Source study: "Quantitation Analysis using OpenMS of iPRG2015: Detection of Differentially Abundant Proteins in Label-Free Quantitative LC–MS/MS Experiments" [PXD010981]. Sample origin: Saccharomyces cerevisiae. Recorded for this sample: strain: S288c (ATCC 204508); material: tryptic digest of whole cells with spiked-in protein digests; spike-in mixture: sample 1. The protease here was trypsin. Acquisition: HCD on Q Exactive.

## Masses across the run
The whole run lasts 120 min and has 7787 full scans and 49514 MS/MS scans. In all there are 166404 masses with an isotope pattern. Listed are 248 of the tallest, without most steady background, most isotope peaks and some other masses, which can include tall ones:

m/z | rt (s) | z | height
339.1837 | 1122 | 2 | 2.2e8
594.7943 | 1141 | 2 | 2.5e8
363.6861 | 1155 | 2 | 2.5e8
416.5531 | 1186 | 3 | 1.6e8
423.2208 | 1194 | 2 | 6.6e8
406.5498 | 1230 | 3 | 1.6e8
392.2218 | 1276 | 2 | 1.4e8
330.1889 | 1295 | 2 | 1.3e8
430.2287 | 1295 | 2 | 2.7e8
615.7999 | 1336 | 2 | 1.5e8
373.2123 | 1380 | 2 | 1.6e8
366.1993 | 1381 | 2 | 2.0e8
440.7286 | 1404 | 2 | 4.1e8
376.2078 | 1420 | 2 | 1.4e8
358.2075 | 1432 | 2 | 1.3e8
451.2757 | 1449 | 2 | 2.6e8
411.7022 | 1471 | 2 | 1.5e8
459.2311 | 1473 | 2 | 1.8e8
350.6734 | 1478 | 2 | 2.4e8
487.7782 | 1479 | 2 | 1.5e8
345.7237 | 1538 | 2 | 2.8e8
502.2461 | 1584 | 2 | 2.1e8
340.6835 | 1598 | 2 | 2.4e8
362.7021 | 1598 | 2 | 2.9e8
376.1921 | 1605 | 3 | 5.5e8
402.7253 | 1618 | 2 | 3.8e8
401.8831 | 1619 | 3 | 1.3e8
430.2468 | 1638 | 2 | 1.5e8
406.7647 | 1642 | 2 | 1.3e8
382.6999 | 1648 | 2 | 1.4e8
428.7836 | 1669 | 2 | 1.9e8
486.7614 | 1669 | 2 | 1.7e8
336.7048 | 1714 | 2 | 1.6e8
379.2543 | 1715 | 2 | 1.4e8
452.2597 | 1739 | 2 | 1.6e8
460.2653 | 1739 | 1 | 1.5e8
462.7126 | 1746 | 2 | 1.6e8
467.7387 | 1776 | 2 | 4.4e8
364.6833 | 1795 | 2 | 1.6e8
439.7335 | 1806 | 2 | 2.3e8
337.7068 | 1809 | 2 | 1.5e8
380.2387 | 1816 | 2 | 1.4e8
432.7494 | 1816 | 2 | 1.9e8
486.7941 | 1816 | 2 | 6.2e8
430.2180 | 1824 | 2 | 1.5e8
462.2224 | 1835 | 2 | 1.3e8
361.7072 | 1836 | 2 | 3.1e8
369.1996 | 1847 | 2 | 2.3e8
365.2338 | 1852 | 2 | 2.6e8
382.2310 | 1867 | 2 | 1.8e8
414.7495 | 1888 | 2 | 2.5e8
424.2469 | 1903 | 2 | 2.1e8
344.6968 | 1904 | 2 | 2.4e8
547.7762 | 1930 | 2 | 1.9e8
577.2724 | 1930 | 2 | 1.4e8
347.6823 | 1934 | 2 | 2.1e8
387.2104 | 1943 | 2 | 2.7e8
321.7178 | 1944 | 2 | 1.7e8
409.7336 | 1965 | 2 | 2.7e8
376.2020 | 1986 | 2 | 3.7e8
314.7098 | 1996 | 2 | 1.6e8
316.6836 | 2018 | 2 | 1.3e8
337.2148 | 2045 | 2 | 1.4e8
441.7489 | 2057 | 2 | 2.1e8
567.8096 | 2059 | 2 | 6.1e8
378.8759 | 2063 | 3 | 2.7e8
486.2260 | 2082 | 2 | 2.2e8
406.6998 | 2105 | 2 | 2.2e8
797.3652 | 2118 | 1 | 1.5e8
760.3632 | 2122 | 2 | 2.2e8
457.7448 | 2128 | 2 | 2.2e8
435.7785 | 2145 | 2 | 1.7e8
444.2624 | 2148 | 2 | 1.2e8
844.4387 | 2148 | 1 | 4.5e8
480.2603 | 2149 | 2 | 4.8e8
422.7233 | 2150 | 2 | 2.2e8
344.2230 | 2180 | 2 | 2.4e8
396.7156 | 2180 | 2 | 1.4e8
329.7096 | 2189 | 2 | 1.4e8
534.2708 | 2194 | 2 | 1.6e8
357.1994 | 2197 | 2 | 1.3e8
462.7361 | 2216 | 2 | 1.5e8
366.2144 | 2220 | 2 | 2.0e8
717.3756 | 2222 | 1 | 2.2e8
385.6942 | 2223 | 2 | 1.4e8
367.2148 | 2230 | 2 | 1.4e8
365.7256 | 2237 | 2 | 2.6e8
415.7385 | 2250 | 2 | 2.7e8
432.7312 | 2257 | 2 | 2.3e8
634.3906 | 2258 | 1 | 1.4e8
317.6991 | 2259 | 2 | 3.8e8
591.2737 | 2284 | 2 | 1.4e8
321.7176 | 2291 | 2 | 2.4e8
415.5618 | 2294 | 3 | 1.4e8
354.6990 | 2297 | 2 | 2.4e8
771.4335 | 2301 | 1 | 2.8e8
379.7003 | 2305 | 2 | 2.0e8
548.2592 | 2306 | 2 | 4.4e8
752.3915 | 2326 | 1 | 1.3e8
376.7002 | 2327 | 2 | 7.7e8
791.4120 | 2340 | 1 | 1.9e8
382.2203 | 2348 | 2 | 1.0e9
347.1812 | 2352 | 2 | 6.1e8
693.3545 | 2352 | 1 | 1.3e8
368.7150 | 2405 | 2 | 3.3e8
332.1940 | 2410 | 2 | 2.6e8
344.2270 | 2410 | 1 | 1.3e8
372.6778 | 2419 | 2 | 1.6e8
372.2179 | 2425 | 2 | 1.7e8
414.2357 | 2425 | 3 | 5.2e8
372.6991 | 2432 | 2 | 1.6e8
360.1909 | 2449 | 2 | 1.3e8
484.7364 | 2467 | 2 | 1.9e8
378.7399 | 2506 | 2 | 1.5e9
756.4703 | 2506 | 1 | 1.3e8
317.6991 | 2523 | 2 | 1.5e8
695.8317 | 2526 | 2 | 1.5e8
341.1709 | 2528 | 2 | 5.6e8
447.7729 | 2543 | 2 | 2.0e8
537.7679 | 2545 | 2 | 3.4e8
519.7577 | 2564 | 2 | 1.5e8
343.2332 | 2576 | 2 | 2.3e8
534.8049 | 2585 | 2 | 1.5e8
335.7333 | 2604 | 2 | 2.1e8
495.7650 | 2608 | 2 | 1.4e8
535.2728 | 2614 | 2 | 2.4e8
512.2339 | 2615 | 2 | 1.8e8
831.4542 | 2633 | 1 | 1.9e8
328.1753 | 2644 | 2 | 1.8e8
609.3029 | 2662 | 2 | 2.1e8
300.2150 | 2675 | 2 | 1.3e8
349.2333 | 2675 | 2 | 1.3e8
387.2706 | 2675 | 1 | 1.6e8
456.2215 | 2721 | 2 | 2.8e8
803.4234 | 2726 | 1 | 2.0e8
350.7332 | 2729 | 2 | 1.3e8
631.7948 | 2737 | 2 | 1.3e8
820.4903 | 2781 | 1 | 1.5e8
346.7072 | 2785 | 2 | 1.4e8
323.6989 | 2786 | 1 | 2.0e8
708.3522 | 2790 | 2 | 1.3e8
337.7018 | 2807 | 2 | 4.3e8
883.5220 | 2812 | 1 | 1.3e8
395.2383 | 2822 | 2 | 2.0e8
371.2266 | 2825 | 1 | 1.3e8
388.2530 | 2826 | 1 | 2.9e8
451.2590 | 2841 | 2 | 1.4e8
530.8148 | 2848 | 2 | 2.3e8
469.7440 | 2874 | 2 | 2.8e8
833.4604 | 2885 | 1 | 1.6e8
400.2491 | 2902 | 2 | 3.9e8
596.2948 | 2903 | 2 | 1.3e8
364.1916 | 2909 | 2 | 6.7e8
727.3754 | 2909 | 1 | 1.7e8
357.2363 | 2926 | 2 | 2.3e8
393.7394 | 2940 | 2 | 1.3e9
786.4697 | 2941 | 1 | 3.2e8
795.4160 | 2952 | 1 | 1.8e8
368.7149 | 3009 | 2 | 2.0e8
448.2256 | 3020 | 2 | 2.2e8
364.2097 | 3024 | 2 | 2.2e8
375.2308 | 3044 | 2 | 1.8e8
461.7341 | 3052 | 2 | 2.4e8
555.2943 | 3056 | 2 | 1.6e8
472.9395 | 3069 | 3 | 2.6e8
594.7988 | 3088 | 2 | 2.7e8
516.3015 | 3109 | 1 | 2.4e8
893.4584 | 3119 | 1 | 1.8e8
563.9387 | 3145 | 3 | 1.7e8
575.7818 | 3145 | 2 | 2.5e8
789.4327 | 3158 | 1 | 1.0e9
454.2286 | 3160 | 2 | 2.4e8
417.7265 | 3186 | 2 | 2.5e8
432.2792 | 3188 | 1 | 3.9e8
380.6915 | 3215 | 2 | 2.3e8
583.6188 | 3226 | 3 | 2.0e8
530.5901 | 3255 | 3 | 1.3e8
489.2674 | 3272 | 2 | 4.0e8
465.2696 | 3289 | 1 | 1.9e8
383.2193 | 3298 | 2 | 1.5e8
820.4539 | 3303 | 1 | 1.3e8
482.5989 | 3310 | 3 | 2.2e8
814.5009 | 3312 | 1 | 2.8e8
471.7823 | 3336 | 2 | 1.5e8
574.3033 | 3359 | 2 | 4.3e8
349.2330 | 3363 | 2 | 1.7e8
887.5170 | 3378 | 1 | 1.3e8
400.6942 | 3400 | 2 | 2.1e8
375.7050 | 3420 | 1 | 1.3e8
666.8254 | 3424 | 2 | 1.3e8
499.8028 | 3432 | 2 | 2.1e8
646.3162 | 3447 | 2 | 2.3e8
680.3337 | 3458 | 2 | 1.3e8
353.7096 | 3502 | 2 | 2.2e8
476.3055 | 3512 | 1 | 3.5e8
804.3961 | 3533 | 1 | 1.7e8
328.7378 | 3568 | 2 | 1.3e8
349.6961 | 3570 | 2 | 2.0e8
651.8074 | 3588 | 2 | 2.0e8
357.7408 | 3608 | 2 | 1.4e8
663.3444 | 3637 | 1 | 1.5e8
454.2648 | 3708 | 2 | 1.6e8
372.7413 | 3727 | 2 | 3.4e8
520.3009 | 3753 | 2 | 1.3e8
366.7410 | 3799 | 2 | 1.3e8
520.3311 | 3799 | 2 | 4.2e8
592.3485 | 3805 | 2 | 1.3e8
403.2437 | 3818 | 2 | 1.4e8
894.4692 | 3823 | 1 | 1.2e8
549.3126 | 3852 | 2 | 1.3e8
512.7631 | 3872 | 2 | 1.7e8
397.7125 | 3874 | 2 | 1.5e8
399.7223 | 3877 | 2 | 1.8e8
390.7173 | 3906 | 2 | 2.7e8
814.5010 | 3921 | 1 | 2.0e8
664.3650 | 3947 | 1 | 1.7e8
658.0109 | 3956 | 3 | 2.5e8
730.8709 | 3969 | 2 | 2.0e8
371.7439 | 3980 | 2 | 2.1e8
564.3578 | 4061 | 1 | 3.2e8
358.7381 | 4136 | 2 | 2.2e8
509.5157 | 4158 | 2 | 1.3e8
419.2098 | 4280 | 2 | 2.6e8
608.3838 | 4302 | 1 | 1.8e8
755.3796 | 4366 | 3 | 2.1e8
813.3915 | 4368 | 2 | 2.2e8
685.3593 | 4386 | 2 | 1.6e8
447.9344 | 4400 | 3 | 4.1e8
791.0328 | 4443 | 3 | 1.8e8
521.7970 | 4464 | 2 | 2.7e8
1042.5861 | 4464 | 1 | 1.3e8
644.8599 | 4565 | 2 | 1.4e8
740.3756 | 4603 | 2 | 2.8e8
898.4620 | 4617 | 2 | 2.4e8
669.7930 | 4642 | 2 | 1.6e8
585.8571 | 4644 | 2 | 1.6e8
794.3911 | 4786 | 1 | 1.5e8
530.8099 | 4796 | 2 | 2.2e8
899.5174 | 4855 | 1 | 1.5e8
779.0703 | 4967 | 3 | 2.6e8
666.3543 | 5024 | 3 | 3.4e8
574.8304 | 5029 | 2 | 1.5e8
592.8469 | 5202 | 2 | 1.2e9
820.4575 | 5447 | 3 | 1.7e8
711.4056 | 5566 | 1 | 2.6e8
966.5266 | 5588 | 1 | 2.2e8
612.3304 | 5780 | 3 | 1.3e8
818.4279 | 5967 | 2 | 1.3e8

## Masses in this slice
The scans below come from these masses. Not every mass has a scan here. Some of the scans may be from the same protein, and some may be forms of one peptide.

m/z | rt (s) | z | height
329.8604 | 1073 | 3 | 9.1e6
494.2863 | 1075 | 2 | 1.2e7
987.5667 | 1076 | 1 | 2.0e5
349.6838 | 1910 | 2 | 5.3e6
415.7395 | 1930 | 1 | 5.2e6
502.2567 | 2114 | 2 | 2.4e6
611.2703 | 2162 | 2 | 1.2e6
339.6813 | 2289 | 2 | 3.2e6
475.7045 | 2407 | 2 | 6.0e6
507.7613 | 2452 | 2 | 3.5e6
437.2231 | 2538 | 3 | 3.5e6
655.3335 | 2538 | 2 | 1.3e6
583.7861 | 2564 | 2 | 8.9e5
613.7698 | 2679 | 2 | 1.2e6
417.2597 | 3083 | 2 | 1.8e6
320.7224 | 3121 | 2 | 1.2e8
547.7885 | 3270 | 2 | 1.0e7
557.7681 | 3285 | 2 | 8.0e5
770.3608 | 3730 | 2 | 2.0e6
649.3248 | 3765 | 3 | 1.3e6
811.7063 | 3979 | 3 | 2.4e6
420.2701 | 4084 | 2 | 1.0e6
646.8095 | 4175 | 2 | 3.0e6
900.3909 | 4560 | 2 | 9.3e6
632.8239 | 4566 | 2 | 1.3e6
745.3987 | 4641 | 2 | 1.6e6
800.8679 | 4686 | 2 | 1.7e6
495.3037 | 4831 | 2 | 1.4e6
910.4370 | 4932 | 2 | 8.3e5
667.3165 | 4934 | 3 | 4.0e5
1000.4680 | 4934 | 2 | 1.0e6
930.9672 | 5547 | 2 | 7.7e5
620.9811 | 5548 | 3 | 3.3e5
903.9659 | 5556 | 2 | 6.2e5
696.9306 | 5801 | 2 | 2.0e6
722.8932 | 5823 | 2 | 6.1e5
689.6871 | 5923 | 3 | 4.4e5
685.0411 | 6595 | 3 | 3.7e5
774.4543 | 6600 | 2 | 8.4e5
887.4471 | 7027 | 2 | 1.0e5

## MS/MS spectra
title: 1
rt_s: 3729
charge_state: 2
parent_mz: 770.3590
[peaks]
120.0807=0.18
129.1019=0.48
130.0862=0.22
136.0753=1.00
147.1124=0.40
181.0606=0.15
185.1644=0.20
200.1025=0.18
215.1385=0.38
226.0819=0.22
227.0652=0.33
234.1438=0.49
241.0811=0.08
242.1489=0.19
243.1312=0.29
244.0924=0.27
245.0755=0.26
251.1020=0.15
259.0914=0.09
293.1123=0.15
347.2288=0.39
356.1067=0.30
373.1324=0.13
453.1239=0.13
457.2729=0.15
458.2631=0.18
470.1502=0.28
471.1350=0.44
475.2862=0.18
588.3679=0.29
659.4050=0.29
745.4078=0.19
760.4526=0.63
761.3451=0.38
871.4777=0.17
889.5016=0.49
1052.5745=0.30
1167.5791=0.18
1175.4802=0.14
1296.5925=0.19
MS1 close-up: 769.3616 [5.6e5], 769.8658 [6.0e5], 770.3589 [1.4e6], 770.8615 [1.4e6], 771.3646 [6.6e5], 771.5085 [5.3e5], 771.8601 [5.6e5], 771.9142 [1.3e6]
Top hit: QDEDYETALQLSK - very strong, 99%
What each peak is: y(1)-H2O 129.10; y(1)-NH3 130.09; Y immonium 136.08; y(1) 147.11; b(2)-H2O 226.08; b(2)-NH3 227.07; y(2) 234.14; int(LQ) 242.15; b(2) 244.09; int(DE) 245.08; int(YE) 293.11; y(3) 347.23; b(3)-NH3 356.11; b(3) 373.13; y(4)-H2O 457.27; y(4)-NH3 458.26; b(4)-H2O 470.15; b(4)-NH3 471.14; y(4) 475.29; y(5) 588.37; y(6) 659.41; y(7) 760.45; prec-H2O^2 761.35; y(8)-H2O 871.48; y(8) 889.50; y(9) 1052.57; y(10) 1167.58; b(10)-H2O 1175.48

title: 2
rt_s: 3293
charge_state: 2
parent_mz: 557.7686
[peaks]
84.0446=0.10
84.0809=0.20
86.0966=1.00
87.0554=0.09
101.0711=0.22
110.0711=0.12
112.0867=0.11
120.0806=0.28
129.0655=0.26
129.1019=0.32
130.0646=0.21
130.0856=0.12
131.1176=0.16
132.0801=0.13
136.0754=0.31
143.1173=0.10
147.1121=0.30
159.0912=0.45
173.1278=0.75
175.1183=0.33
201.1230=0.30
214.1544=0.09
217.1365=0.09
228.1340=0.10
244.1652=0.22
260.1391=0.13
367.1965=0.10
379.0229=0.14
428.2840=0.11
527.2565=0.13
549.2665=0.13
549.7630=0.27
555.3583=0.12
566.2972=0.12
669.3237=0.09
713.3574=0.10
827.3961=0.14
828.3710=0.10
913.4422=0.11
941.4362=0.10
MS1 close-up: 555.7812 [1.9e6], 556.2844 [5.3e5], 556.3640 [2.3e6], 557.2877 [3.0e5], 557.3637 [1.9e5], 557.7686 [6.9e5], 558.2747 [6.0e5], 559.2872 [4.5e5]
Top hit: WTNFAQGYK - very strong, 99%
What each peak is: Q-NH3 immonium 84.04; K-NH3 immonium 84.08; N immonium 87.06; Q immonium 101.07; F immonium 120.08; y(1)-H2O 129.10; y(1)-NH3 130.09; Y immonium 136.08; y(1) 147.11; W immonium 159.09; a(2) 260.14; y(3) 367.20; y(5) 566.30; y(6) 713.36; y(7) 827.40

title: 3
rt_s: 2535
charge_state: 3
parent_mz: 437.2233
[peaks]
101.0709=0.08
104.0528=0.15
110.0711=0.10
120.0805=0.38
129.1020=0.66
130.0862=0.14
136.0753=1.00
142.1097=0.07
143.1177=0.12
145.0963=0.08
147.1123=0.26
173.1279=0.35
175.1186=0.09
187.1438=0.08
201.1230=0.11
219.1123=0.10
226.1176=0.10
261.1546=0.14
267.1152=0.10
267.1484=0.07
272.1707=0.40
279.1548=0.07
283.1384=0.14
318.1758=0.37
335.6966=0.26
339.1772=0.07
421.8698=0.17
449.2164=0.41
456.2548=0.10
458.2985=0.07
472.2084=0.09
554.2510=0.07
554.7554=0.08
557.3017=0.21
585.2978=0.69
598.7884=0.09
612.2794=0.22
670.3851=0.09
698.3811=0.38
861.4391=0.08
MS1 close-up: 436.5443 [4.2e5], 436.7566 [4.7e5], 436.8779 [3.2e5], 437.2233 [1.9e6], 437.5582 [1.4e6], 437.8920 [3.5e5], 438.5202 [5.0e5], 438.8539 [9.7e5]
Top hit: LARDELYMGNK - very strong, 99%
What each peak is: M immonium 104.05; y(1)-H2O 129.10; y(1)-NH3 130.09; Y immonium 136.08; y(1) 147.11; y(2) 261.15; y(3) 318.18; y(4) 449.22; b(4) 456.25; y(9)-NH3^2 554.76; a(5) 557.30; b(5) 585.30; y(10)^2 598.79; y(5) 612.28; a(6) 670.39; b(6) 698.38; b(7) 861.44

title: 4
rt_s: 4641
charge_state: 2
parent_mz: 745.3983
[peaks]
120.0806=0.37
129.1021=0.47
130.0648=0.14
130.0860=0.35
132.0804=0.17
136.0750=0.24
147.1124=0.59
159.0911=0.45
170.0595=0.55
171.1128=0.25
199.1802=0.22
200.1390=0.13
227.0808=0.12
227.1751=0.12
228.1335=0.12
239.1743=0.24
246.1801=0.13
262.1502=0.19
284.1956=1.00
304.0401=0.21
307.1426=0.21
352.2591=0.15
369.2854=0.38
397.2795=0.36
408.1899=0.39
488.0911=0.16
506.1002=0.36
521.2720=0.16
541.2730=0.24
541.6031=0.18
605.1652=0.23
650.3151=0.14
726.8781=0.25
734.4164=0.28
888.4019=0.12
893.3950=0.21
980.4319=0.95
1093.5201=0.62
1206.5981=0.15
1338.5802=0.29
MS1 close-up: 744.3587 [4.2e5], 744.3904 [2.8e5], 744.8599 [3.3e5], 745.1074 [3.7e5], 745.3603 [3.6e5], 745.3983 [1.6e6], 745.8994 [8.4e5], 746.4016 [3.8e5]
Top hit: LGLLISNEEITC(+57.02)K - very strong, 99%
What each peak is: y(1)-H2O 129.10; y(1)-NH3 130.09; y(1) 147.11; b(2) 171.11; int(LL-CO) 199.18; int(LL) 227.18; b(3) 284.20; y(2) 307.14; a(4) 369.29; b(4) 397.28; y(3) 408.19; y(4) 521.27; y(5) 650.32; y(7) 893.40; y(8) 980.43; y(9) 1093.52; y(10) 1206.60

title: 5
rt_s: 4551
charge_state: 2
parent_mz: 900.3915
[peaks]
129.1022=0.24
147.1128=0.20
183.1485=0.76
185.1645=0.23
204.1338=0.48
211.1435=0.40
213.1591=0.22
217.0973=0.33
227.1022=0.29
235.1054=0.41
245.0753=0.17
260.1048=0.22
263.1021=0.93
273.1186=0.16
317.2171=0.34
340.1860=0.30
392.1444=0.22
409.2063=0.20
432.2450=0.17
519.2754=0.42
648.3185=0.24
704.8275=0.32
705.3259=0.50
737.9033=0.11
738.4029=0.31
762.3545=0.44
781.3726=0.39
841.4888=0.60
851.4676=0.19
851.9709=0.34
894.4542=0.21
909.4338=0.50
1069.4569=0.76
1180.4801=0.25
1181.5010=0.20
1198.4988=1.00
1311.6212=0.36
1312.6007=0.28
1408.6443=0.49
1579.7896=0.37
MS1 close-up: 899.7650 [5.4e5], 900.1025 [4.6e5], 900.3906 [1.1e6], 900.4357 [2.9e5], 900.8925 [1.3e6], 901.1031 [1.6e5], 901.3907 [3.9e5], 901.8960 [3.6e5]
Top hit: FDEPIEC(+57.02)FNESDLGK - very strong, 99%
What each peak is: y(1)-H2O 129.10; y(1) 147.11; int(PI-CO) 183.15; y(2) 204.13; int(PI) 211.14; int(EP) 227.10; a(2) 235.11; int(DE) 245.08; b(2) 263.10; y(3) 317.22; int(EPI) 340.19; b(3) 392.14; y(4) 432.25; y(5) 519.28; y(6) 648.32; y(12)^2 704.83; y(12)^2 M+1 705.33; y(7) 762.35; y(8) 909.43; y(9) 1069.46; y(10)-H2O 1180.48; y(10) 1198.50; y(12) 1408.64

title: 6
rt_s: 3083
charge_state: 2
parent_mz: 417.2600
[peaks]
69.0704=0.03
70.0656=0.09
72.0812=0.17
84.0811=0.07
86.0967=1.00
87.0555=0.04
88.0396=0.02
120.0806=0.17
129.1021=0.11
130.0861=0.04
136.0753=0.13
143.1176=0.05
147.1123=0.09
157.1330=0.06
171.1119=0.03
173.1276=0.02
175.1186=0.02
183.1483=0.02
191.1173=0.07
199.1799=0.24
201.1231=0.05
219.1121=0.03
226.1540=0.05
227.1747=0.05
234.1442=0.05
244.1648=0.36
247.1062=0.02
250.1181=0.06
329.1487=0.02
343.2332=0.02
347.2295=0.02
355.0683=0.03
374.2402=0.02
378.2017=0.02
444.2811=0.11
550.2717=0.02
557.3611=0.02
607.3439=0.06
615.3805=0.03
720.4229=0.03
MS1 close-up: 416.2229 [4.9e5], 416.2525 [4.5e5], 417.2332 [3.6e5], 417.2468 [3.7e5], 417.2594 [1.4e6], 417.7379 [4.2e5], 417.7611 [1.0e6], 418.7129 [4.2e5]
Top hit: ILYTVPK - very strong, 99%
What each peak is: P immonium 70.07; V immonium 72.08; K-NH3 immonium 84.08; L/I immonium 86.10; y(1)-H2O 129.10; y(1)-NH3 130.09; Y immonium 136.08; y(1) 147.11; int(TV-CO) 173.13; a(2) 199.18; int(TV) 201.12; y(2)-H2O 226.15; b(2) 227.17; y(2) 244.16; y(3) 343.23; int(LYT) 378.20; y(4) 444.28; y(5) 607.34; y(6) 720.42

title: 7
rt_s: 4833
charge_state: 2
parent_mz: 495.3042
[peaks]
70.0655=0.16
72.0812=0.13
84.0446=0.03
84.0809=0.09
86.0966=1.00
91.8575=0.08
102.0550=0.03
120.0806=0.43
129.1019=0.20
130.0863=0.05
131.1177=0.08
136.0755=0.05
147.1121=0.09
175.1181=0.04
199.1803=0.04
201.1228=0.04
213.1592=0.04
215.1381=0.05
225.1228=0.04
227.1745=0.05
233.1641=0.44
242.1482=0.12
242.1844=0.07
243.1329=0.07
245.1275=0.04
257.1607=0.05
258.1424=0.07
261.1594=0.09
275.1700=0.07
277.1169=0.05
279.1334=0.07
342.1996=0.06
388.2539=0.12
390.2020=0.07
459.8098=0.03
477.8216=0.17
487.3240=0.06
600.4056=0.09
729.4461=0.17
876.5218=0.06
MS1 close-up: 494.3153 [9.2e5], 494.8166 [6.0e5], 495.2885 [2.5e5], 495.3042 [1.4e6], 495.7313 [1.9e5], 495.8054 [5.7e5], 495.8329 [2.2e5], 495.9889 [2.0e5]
Top hit: LFELVLQK - very strong, 99%
What each peak is: V immonium 72.08; E-H2O immonium 84.04; K-NH3 immonium 84.08; L/I immonium 86.10; E immonium 102.06; F immonium 120.08; y(1)-H2O 129.10; y(1)-NH3 130.09; y(1) 147.11; int(LV) 213.16; int(EL-CO) 215.14; int(EL-H2O) 225.12; a(2) 233.16; int(LQ) 242.15; int(EL) 243.13; y(2)-H2O 257.16; y(2)-NH3 258.14; b(2) 261.16; y(2) 275.17; int(FE) 277.12; int(ELV) 342.20; y(3) 388.25; b(3) 390.20; y(4) 487.32; y(5) 600.41; y(6) 729.45; y(7) 876.52

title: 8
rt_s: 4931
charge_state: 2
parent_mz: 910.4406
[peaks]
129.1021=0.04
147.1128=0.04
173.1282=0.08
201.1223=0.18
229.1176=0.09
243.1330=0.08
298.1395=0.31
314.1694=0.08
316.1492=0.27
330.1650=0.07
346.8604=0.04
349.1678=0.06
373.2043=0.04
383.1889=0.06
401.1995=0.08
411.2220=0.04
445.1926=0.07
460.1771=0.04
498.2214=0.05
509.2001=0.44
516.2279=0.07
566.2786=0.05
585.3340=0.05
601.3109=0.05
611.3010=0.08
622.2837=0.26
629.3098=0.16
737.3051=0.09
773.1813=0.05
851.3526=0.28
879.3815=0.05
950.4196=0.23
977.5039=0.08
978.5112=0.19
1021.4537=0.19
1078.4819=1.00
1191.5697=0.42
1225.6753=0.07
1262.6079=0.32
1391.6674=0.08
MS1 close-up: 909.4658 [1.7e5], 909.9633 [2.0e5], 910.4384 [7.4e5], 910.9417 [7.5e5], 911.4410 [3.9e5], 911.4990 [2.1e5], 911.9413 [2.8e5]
Top hit: LDSLEALGAVNDIC(+57.02)SDK - very strong, 99%
What each peak is: y(1)-H2O 129.10; y(1) 147.11; a(2) 201.12; b(2) 229.12; int(LE) 243.13; b(3)-H2O 298.14; int(LEA) 314.17; b(3) 316.15; int(SLE) 330.17; y(3) 349.17; int(SLEA) 401.20; b(4)-H2O 411.22; int(DSLE) 445.19; y(4) 509.20; b(6)-H2O 611.30; y(5) 622.28; b(6) 629.31; y(6) 737.31; y(7) 851.35; y(8) 950.42; y(9) 1021.45; y(10) 1078.48; y(11) 1191.57; y(12) 1262.61; y(13) 1391.67

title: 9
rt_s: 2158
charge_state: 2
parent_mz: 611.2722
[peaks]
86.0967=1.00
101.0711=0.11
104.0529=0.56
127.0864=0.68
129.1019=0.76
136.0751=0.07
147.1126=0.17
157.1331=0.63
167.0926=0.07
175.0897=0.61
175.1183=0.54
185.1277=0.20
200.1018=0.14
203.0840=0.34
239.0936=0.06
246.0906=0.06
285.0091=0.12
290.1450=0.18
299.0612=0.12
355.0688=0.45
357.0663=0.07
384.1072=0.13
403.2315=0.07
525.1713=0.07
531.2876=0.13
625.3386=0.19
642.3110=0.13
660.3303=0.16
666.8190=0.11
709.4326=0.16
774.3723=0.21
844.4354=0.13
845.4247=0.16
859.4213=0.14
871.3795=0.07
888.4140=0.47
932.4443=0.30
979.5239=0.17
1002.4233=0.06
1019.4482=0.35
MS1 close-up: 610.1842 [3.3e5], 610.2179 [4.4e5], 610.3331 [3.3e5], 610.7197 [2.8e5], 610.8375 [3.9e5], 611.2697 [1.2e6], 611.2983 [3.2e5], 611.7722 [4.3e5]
Top hit: AMMNNEQIDR - very strong, 99%
What each peak is: L/I immonium 86.10; Q immonium 101.07; M immonium 104.05; a(2) 175.09; y(1) 175.12; b(2) 203.08; int(MN) 246.09; y(2) 290.15; y(3) 403.23; y(4) 531.29; y(5) 660.33; y(6) 774.37; y(7)-NH3 871.38; y(7) 888.41; y(8)-NH3 1002.42; y(8) 1019.45

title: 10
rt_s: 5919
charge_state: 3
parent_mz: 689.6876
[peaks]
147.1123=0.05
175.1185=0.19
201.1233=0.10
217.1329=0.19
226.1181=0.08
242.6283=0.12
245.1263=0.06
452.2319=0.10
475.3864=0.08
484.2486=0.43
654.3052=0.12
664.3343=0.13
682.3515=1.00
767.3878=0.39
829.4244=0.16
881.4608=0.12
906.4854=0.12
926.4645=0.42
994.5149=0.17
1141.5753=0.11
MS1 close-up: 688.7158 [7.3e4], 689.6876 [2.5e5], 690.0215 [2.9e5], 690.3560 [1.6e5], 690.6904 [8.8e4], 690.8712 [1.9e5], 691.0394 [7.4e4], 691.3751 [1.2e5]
Top hit: SMAIHNIINFPFPTPPDR - strong, 90%
What each peak is: y(1) 175.12; int(FP-CO) 217.13; y(4)^2 242.63; int(FP) 245.13; y(4) 484.25; b(6) 654.31; y(6)-H2O 664.33; y(6) 682.35; b(7) 767.39; y(7) 829.42; y(8) 926.46; b(9) 994.51; b(10) 1141.58

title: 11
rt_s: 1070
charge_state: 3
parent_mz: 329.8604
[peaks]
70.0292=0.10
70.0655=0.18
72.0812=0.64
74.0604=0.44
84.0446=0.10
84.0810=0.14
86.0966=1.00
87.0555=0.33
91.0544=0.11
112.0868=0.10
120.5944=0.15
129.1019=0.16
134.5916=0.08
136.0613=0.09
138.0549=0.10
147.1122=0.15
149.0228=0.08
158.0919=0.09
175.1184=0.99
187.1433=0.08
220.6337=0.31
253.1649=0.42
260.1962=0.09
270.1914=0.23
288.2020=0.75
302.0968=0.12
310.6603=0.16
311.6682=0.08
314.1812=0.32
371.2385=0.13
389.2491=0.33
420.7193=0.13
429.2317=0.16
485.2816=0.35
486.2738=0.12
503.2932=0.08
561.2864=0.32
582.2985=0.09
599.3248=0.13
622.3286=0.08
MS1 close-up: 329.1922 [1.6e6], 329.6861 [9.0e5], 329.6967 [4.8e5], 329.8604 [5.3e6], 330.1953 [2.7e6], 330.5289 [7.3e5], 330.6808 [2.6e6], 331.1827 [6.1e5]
Top hit: LRTNNTIR - very strong, 99%
What each peak is: T immonium 74.06; L/I immonium 86.10; N immonium 87.06; R-NH3 immonium 112.09; y(1)-NH3 158.09; y(1) 175.12; b(2)-NH3 253.16; b(2) 270.19; y(2) 288.20; b(3) 371.24; y(3) 389.25; y(7)-NH3^2 429.23; b(4) 485.28; y(4) 503.29; b(5)-NH3 582.30; b(5) 599.32

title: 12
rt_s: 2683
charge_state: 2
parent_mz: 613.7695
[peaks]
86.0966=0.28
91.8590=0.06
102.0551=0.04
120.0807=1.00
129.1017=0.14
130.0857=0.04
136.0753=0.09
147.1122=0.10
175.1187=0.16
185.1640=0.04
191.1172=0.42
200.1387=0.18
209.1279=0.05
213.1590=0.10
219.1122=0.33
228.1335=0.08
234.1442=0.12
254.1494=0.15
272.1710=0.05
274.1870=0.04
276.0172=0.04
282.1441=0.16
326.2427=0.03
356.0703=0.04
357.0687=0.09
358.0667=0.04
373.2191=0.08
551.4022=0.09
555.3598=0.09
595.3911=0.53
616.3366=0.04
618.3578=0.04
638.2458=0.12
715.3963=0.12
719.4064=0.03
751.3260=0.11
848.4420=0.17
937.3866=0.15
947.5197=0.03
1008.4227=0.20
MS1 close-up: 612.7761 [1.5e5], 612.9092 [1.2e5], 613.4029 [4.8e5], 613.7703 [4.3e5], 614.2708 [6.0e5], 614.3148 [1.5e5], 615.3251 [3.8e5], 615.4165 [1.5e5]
Top hit: FAAGELC(+57.02)EDSK - very strong, 99%
What each peak is: L/I immonium 86.10; E immonium 102.06; F immonium 120.08; y(1)-H2O 129.10; y(1)-NH3 130.09; y(1) 147.11; a(2) 191.12; b(2) 219.11; y(2) 234.14; y(5) 638.25; y(6) 751.33; y(8) 937.39; y(9) 1008.42

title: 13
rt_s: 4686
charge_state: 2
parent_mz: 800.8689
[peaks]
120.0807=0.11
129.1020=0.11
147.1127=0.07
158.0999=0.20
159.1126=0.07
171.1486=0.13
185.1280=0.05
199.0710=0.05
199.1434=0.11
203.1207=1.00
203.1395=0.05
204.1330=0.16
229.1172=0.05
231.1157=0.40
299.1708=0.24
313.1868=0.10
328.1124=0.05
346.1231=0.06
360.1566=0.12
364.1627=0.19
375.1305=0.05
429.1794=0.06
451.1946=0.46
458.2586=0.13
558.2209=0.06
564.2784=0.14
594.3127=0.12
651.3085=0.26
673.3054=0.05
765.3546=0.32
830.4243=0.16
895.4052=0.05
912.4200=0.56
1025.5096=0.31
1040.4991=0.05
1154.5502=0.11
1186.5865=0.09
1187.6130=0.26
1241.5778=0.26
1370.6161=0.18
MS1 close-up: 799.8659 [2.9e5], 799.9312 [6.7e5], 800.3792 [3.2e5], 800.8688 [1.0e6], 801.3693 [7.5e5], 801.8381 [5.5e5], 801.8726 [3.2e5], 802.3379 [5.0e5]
Top hit: MVESEIFNSLSC(+57.02)GK - very strong, 99%
What each peak is: F immonium 120.08; y(1)-H2O 129.10; y(1) 147.11; a(2) 203.12; y(2) 204.13; int(VE) 229.12; b(2) 231.12; int(ESE-H2O) 328.11; int(ESE) 346.12; b(3) 360.16; y(3) 364.16; b(4)-H2O 429.18; y(4) 451.19; b(5)-H2O 558.22; y(5) 564.28; y(6) 651.31; y(7) 765.35; y(8)-NH3 895.41; y(8) 912.42; y(9) 1025.51; y(10) 1154.55; y(11) 1241.58; y(12) 1370.62

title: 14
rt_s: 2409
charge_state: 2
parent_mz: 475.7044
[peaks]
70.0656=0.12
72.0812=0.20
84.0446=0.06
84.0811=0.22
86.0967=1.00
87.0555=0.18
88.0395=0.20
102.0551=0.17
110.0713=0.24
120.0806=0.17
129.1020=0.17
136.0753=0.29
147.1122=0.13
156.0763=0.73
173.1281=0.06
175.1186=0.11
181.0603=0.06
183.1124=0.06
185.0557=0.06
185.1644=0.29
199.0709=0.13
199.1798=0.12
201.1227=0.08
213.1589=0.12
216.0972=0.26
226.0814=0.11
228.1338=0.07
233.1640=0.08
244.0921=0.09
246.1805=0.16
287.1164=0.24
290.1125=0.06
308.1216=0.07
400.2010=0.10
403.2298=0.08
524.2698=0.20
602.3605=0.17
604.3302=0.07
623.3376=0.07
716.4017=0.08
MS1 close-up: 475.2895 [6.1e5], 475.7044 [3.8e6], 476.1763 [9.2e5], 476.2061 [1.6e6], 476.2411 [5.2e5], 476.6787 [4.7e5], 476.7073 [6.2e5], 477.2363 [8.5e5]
Top hit: NEGSYLMH - very strong, 98%
What each peak is: E-H2O immonium 84.04; L/I immonium 86.10; a(1) 87.06; E immonium 102.06; H immonium 110.07; Y immonium 136.08; y(1) 156.08; a(2) 216.10; b(2)-H2O 226.08; b(2) 244.09; y(2) 287.12; int(GSY-H2O) 290.11; int(GSY) 308.12; y(3) 400.20

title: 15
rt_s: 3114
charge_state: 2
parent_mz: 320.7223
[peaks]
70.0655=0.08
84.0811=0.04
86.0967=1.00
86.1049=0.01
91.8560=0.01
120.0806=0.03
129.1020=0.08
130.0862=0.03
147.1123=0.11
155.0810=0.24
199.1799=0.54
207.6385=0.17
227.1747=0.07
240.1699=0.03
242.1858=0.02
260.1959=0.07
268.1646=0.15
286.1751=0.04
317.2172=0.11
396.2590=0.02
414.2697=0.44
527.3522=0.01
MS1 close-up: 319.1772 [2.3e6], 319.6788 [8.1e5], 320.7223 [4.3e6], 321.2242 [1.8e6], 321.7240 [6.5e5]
Top hit: unassigned

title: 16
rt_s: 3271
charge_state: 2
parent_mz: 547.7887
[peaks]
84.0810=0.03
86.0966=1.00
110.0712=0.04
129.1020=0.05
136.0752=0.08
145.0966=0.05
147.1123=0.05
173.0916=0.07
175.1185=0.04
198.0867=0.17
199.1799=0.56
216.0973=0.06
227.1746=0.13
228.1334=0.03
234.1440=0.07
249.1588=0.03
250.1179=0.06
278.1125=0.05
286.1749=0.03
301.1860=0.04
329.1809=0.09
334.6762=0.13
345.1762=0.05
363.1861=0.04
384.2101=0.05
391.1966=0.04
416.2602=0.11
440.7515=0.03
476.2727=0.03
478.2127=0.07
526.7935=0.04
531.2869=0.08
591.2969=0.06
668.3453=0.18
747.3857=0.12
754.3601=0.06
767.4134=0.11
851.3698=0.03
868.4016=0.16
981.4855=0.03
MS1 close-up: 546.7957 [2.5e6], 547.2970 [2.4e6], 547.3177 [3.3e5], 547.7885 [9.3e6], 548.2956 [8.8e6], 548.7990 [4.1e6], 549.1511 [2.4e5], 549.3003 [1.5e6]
Top hit: IINYLDESK - very strong, 99%
What each peak is: K-NH3 immonium 84.08; L/I immonium 86.10; y(1)-H2O 129.10; Y immonium 136.08; y(1) 147.11; a(2) 199.18; b(2) 227.17; int(IN) 228.13; y(2) 234.14; int(NY-CO) 250.12; int(NY) 278.11; y(3)-H2O 345.18; y(3) 363.19; int(INY) 391.20; y(4) 478.21; y(5) 591.30; y(6) 754.36; y(7)-NH3 851.37; y(7) 868.40; y(8) 981.49

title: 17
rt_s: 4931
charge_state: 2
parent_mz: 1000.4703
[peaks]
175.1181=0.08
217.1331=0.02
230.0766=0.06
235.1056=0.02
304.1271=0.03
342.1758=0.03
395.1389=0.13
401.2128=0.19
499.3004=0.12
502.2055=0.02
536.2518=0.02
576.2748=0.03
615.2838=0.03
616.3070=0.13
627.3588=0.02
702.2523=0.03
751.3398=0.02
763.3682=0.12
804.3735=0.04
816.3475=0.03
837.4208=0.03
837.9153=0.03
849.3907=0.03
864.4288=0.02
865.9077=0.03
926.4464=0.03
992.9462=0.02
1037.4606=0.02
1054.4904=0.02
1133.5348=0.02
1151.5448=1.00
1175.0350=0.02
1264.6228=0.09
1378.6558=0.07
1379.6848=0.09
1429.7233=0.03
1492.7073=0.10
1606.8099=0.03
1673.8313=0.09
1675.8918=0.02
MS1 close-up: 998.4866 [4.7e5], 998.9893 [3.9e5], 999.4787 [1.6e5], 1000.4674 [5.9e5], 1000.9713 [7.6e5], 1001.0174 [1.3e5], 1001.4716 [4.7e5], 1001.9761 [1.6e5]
Top hit: YAC(+57.02)LNNLPQYFSQPER - very strong, 99%
What each peak is: y(1) 175.12; b(2) 235.11; int(LNN) 342.18; b(3) 395.14; y(3) 401.21; int(C(+57.02)LNN) 502.21; int(PQYF) 536.25; y(9)^2 576.27; y(5) 616.31; int(PQYFSQ) 751.34; y(6) 763.37; b(7) 849.39; y(7) 926.45; y(8)-NH3 1037.46; y(8) 1054.49; y(9)-H2O 1133.53; y(9) 1151.54; y(10) 1264.62; y(11) 1378.66; y(12) 1492.71

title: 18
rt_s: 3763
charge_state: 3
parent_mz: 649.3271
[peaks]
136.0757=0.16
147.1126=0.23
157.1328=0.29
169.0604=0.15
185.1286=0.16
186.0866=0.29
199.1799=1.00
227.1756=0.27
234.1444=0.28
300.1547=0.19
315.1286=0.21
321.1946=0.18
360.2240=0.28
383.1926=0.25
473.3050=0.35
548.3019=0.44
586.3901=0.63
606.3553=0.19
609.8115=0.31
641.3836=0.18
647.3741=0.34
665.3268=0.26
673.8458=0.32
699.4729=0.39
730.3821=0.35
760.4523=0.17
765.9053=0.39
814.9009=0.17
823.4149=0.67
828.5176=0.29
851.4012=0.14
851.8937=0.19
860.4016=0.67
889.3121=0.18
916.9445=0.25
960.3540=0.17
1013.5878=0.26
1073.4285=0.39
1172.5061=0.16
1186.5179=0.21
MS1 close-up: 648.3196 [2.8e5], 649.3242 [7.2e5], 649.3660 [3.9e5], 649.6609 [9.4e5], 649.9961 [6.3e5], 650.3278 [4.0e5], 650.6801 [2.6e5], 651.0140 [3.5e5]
Top hit: LIEEERDDDALVSNLSK - strong, 90%
What each peak is: y(1) 147.11; a(2) 199.18; b(2) 227.18; y(2) 234.14; int(DAL) 300.15; y(5) 548.30; y(6) 647.37; y(7) 760.45; y(15)-H2O^2 851.40; y(15)-NH3^2 851.89; y(15)^2 860.40; y(16)^2 916.94; b(10) 1186.52

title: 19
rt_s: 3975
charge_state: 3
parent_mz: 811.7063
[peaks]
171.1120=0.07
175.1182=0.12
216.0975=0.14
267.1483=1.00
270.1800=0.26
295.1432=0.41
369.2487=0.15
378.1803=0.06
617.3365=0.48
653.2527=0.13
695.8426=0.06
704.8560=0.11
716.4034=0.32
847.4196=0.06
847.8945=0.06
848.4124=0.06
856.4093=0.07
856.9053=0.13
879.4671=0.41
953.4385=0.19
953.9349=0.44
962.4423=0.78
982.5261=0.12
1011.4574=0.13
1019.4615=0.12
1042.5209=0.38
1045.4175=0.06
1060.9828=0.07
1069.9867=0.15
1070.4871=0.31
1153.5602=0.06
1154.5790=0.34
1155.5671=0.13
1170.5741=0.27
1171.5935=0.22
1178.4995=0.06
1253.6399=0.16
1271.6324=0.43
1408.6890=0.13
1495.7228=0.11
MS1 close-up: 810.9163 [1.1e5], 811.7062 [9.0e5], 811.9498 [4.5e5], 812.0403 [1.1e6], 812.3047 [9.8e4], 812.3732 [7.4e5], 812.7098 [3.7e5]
Top hit: FFTNPDSESHTQYYVSNAGIR - very strong, 99%
What each peak is: int(GI) 171.11; y(1) 175.12; int(TN) 216.10; a(2) 267.15; b(2) 295.14; b(3)-H2O 378.18; y(6) 617.34; int(PDSESH) 653.25; y(12)-H2O^2 695.84; y(12)^2 704.86; y(7) 716.40; y(15)-NH3^2 847.89; y(15)^2 856.41; y(15)^2 M+1 856.91; y(8) 879.47; y(17)-H2O^2 953.44; y(17)-NH3^2 953.93; y(17)^2 962.44; y(18)^2 1019.46; y(9) 1042.52; y(19)-H2O^2 1060.98; y(19)^2 1069.99; y(19)^2 M+1 1070.49; y(10)-NH3 1153.56; y(10) 1170.57; y(11) 1271.63; y(12) 1408.69; y(13) 1495.72

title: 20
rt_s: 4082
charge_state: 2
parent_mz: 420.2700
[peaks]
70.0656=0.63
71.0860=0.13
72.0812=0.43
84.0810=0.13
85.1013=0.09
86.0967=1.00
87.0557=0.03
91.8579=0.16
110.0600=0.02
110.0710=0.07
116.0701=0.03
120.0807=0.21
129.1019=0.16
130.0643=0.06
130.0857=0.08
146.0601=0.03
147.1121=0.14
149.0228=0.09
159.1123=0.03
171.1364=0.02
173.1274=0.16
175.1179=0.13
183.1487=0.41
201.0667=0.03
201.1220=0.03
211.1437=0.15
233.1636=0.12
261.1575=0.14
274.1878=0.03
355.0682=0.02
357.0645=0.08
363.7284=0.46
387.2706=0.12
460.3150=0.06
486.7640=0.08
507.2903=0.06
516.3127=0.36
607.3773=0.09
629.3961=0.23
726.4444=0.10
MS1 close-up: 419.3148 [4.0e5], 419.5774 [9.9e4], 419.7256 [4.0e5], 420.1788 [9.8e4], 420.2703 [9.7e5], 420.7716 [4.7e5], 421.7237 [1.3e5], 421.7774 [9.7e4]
Top hit: LPIELVR - very strong, 99%
What each peak is: P immonium 70.07; V immonium 72.08; L/I immonium 86.10; y(1) 175.12; a(2) 183.15; b(2) 211.14; y(2) 274.19; y(6)^2 363.73; y(3) 387.27; y(4) 516.31; y(5) 629.40; y(6) 726.44

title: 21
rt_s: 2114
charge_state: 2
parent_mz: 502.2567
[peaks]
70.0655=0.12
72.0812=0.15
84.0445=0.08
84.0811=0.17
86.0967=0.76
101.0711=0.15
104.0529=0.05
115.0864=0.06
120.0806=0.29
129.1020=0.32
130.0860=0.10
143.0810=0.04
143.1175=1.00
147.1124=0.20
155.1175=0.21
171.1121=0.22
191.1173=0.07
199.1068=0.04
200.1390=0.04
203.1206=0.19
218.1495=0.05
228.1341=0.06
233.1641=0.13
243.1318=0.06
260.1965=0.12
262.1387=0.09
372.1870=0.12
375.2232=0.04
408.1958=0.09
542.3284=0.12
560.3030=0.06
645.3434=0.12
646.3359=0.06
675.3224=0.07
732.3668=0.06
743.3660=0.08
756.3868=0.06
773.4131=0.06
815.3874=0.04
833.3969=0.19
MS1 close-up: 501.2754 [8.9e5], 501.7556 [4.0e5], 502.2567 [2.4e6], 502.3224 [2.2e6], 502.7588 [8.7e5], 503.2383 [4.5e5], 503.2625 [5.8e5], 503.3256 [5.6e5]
Top hit: GLGTDANIDK - very strong, 99%
What each peak is: K-NH3 immonium 84.08; L/I immonium 86.10; y(1)-H2O 129.10; y(1)-NH3 130.09; a(2) 143.12; y(1) 147.11; b(2) 171.11; a(3) 200.14; b(3) 228.13; y(2) 262.14; y(3) 375.22; y(8)-H2O^2 408.20; y(5) 560.30; y(6) 675.32; y(8)-H2O 815.39; y(8) 833.40

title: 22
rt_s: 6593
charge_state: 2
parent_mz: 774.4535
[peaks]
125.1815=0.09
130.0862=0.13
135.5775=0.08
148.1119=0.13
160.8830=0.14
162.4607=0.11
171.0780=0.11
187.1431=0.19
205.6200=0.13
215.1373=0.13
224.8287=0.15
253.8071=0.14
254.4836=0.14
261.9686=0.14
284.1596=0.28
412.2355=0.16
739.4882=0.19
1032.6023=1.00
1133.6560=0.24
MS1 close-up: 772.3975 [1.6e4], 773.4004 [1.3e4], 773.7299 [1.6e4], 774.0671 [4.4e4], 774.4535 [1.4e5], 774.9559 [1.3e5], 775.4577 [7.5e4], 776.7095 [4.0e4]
Top hit: ITSLTPYNLLTALK - weak, 60%
What each peak is: y(1)-NH3 130.09; a(2) 187.14; b(2) 215.14; b(3)-H2O 284.16; y(9) 1032.60; y(10) 1133.66

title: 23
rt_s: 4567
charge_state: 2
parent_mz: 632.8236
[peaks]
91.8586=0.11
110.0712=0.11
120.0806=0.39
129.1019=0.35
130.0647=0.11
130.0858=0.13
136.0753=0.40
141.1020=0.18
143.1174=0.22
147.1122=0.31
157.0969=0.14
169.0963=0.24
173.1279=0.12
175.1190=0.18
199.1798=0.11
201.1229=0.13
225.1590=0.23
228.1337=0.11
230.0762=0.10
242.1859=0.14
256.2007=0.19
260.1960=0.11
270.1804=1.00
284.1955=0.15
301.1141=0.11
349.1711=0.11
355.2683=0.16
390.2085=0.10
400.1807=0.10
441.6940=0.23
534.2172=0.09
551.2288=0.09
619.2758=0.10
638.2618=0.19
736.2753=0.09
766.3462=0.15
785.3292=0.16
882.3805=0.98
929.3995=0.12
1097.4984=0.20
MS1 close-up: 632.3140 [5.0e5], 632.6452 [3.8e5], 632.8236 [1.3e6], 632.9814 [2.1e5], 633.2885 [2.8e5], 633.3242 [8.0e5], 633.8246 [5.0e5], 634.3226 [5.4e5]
Top hit: VGLLPFSSDSDK - very strong, 99%
What each peak is: F immonium 120.08; a(2) 129.10; y(1)-NH3 130.09; y(1) 147.11; b(2) 157.10; a(3) 242.19; b(3) 270.18; int(GLL) 284.20; y(3) 349.17; y(8)^2 441.69; int(PFSSD) 534.22; y(5) 551.23; y(6) 638.26; y(7) 785.33; y(8) 882.38

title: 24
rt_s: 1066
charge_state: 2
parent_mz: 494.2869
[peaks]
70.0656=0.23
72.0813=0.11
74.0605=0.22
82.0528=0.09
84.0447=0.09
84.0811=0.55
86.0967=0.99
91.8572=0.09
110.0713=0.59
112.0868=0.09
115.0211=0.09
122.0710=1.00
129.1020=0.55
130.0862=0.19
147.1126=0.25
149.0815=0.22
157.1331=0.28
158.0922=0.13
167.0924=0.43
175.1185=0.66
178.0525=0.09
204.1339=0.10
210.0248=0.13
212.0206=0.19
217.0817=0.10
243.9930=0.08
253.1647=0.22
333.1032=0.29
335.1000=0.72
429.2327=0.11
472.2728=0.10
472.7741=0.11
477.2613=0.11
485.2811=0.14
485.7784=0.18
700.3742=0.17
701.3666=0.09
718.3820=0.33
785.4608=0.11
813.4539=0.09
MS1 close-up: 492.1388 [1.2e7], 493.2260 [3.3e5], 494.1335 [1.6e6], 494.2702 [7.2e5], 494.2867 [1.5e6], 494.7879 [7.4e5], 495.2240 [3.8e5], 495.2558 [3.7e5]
Top hit: LRTNNTIR - very strong, 99%
What each peak is: T immonium 74.06; L/I immonium 86.10; R-NH3 immonium 112.09; y(1)-NH3 158.09; y(1) 175.12; b(2)-NH3 253.16; y(7)-NH3^2 429.23; b(4) 485.28; prec-NH3^2 485.78; b(6) 700.37; y(6) 718.38; a(7) 785.46; b(7) 813.45

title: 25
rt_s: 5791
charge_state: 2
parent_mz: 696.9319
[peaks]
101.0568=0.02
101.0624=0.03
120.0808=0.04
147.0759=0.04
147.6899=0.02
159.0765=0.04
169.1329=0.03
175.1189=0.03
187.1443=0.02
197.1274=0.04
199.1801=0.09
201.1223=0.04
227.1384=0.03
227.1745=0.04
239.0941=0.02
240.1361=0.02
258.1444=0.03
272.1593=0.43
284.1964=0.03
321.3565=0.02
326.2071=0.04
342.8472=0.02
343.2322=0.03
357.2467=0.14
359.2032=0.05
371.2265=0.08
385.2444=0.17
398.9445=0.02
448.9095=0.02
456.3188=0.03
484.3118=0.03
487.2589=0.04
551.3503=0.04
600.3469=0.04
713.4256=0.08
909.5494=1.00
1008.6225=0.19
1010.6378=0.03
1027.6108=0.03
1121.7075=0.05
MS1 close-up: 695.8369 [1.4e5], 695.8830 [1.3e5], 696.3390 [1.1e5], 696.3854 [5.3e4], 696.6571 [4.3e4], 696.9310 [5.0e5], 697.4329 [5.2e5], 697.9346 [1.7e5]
Top hit: TGLIVPVLLQPSR - very strong, 99%
What each peak is: b(2) 159.08; int(VP-CO) 169.13; y(1) 175.12; int(VP) 197.13; int(LI-CO) 199.18; int(LI) 227.17; b(3) 272.16; int(GLI) 284.20; a(4) 357.25; y(3) 359.20; b(4) 385.24; a(5) 456.32; b(5) 484.31; y(4) 487.26; int(PVLLQ) 551.35; y(5) 600.35; y(6) 713.43; y(8) 909.55; y(9) 1008.62; y(10) 1121.71

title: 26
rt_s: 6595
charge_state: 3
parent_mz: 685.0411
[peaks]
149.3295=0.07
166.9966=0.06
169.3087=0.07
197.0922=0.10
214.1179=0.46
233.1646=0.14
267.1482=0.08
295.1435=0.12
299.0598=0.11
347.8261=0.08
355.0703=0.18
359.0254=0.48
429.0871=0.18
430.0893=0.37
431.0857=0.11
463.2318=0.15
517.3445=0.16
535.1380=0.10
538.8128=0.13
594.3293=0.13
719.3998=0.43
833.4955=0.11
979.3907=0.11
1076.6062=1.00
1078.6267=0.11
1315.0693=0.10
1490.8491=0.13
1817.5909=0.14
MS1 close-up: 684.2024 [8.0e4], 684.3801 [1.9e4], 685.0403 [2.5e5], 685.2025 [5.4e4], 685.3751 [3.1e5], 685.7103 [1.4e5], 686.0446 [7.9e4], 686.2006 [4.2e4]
Top hit: VNFFILDQPFISDTLRK - strong, 90%
What each peak is: b(2)-NH3 197.09; b(2) 214.12; int(FF-CO) 267.15; int(FF) 295.14; y(4) 517.34; y(6) 719.40; y(9) 1076.61

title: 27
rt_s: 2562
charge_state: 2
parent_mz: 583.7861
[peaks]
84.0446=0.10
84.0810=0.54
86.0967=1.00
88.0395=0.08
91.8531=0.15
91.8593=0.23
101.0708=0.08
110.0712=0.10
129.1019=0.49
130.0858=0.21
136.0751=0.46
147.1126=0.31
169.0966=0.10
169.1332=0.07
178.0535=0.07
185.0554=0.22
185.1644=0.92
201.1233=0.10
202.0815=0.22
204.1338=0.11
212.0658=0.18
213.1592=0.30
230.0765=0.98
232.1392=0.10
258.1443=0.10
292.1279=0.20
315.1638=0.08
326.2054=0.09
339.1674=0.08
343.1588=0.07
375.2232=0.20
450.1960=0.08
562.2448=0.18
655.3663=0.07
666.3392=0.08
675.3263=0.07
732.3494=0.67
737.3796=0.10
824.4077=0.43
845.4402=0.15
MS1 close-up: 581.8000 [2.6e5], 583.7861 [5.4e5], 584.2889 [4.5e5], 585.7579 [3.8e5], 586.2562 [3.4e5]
Top hit: DNISAYQVEK - very strong, 99%
What each peak is: E-H2O immonium 84.04; K-NH3 immonium 84.08; L/I immonium 86.10; a(1) 88.04; Q immonium 101.07; y(1)-H2O 129.10; y(1)-NH3 130.09; Y immonium 136.08; y(1) 147.11; int(IS) 201.12; a(2) 202.08; b(2)-H2O 212.07; b(2) 230.08; y(2)-H2O 258.14; int(YQ) 292.13; a(3) 315.16; b(3) 343.16; y(3) 375.22; int(SAYQ) 450.20; y(5) 666.34; y(6) 737.38; y(7) 824.41

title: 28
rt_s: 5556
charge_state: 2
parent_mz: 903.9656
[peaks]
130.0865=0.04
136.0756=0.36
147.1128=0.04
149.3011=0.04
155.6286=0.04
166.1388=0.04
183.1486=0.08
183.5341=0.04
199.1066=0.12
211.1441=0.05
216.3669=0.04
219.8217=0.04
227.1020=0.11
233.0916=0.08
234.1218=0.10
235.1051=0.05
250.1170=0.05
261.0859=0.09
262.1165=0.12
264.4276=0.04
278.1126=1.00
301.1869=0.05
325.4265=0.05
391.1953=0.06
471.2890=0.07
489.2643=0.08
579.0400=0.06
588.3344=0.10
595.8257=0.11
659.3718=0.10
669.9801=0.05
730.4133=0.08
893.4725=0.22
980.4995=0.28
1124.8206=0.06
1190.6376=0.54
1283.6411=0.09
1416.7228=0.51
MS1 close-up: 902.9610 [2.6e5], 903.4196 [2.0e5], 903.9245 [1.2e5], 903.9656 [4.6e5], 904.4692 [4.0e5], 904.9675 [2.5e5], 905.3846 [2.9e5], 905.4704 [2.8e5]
Top hit: YNLPEPLSYAAVGGLDK - very strong, 99%
What each peak is: y(1)-NH3 130.09; Y immonium 136.08; y(1) 147.11; int(LP-CO) 183.15; int(PE-CO) 199.11; int(LP) 211.14; int(PE) 227.10; int(YA) 235.11; a(2) 250.12; b(2)-NH3 261.09; b(2) 278.11; b(3) 391.20; y(5) 489.26; y(6) 588.33; y(12)^2 595.83; y(7) 659.37; y(8) 730.41; y(9) 893.47; y(10) 980.50; y(12) 1190.64; y(14) 1416.72

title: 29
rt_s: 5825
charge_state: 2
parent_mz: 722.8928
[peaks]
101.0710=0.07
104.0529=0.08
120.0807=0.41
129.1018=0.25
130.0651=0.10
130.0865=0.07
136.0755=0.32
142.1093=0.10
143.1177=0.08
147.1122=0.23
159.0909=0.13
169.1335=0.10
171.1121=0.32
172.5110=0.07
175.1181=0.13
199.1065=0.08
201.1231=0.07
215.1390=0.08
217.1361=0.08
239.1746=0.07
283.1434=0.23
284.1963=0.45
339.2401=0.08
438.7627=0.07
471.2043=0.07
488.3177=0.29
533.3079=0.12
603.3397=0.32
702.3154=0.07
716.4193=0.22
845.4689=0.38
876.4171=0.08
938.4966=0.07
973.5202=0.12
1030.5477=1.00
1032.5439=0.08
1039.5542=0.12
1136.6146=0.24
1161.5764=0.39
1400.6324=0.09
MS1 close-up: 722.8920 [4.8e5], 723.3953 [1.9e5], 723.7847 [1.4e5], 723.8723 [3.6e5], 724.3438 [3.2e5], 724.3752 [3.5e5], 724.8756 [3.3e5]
Top hit: IGLMGQEIDSLIR - very strong, 99%
What each peak is: Q immonium 101.07; M immonium 104.05; a(2) 143.12; b(2) 171.11; y(1) 175.12; int(SL) 201.12; b(3) 284.20; y(4) 488.32; y(5) 603.34; y(6) 716.42; y(7) 845.47; y(8) 973.52; y(9) 1030.55; y(10) 1161.58

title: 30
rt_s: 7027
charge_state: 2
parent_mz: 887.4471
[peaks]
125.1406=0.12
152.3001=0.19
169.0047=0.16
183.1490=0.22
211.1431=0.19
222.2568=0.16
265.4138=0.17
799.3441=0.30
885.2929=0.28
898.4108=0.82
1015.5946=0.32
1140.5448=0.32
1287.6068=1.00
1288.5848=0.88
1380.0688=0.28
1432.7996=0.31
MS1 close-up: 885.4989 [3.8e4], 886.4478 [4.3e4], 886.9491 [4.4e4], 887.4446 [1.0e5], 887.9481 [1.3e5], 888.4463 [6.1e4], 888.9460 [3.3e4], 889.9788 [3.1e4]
Top hit: LYPLFEIVSNEMYR - strong, 90%
What each peak is: int(PL-CO) 183.15; int(PL) 211.14; y(6) 799.34; y(7) 898.41; y(9) 1140.54; y(10) 1287.61

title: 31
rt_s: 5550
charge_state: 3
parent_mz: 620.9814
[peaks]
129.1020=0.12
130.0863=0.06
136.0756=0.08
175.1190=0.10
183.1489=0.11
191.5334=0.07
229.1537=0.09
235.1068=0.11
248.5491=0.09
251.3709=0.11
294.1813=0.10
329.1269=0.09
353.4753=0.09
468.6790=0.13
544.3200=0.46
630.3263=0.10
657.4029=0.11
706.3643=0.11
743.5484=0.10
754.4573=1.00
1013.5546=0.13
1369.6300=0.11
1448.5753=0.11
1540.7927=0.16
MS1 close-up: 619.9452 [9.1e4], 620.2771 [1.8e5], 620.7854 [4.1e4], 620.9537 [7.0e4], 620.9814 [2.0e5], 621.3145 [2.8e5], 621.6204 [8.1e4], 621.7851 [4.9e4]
Top hit: MNTLC(+57.02)DIASTPLANIAR - strong, 90%
What each peak is: y(1) 175.12; b(3)-H2O 329.13; y(5) 544.32; y(6) 657.40; y(7) 754.46

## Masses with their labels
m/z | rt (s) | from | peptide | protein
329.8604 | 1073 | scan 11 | LRTNNTIR | RPL39
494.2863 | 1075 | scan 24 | LRTNNTIR | RPL39
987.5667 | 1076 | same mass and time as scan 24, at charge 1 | LRTNNTIR | RPL39
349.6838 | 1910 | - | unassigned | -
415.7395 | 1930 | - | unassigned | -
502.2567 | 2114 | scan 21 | GLGTDANIDK | AFG2
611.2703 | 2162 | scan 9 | AMMNNEQIDR | UTR1
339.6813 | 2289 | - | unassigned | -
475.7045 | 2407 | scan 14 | NEGSYLMH | HMT1
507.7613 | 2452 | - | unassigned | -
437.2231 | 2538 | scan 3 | LARDELYMGNK | MAE1
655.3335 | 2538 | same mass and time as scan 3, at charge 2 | LARDELYMGNK | MAE1
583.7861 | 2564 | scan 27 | DNISAYQVEK | SEY1
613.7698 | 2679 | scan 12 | FAAGELC(+57.02)EDSK | UTR1
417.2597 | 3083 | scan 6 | ILYTVPK | KRE5
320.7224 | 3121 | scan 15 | unassigned | -
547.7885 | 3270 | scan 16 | IINYLDESK | SXM1
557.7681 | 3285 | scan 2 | WTNFAQGYK | SWH1
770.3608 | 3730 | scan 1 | QDEDYETALQLSK | ENT1
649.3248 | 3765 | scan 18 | LIEEERDDDALVSNLSK | GGA1
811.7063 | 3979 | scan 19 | FFTNPDSESHTQYYVSNAGIR | SST2
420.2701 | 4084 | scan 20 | LPIELVR | SWH1
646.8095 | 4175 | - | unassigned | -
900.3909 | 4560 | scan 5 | FDEPIEC(+57.02)FNESDLGK | CCS1
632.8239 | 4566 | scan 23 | VGLLPFSSDSDK | KRE5
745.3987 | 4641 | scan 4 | LGLLISNEEITC(+57.02)K | SEY1
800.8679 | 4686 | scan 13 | MVESEIFNSLSC(+57.02)GK | RKR1
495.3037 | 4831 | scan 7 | LFELVLQK | VPS35
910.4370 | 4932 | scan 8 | LDSLEALGAVNDIC(+57.02)SDK | ENA2 (or a close relative)
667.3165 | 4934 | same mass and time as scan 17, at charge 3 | YAC(+57.02)LNNLPQYFSQPER | SXM1
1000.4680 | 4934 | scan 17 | YAC(+57.02)LNNLPQYFSQPER | SXM1
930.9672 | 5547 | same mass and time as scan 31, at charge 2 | MNTLC(+57.02)DIASTPLANIAR | ECM16
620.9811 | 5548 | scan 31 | MNTLC(+57.02)DIASTPLANIAR | ECM16
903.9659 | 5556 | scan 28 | YNLPEPLSYAAVGGLDK | AFG2
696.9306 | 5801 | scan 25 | TGLIVPVLLQPSR | SST2
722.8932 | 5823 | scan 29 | IGLMGQEIDSLIR | LUC7
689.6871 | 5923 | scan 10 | SMAIHNIINFPFPTPPDR | ECM16
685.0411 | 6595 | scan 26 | VNFFILDQPFISDTLRK | KRE5
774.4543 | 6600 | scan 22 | ITSLTPYNLLTALK (uncertain) | KRE5, if the peptide is right
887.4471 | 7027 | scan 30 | LYPLFEIVSNEMYR | SST2

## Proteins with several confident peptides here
- Scans 2 and 20: 2 peptides of Oxysterol-binding protein homolog 1 (SWH1, P35845). These scans cover residues 232-238 and 291-299 of its 1188 residues.
- Scans 4 and 27: 2 peptides of Protein SEY1 (SEY1, Q99287). These scans cover residues 432-444 and 505-514 of its 776 residues.
- Scans 6, 23 and 26: 3 peptides of Killer toxin-resistance protein 5 (KRE5, P22023). These scans cover residues 241-247, 497-508 and 1128-1144 of its 1365 residues. Scan 22 may belong here too.
- Scans 9 and 12: 2 peptides of NAD(+) kinase (UTR1, P21373). These scans cover residues 34-43 and 173-183 of its 530 residues.
- Scans 10 and 31: 2 peptides of Probable ATP-dependent RNA helicase DHR1 (ECM16, Q04217). These scans cover residues 856-873 and 1167-1183 of its 1267 residues.
- Scans 16 and 17: 2 peptides of Importin beta SMX1 (SXM1, Q04175). These scans cover residues 204-219 and 922-930 of its 944 residues.
- Scans 19, 25 and 30: 3 peptides of Protein SST2 (SST2, P11972). These scans cover residues 258-278, 328-340 and 656-669 of its 698 residues.
- Scans 21 and 28: 2 peptides of ATPase family gene 2 protein (AFG2, P32794). These scans cover residues 236-252 and 472-481 of its 780 residues.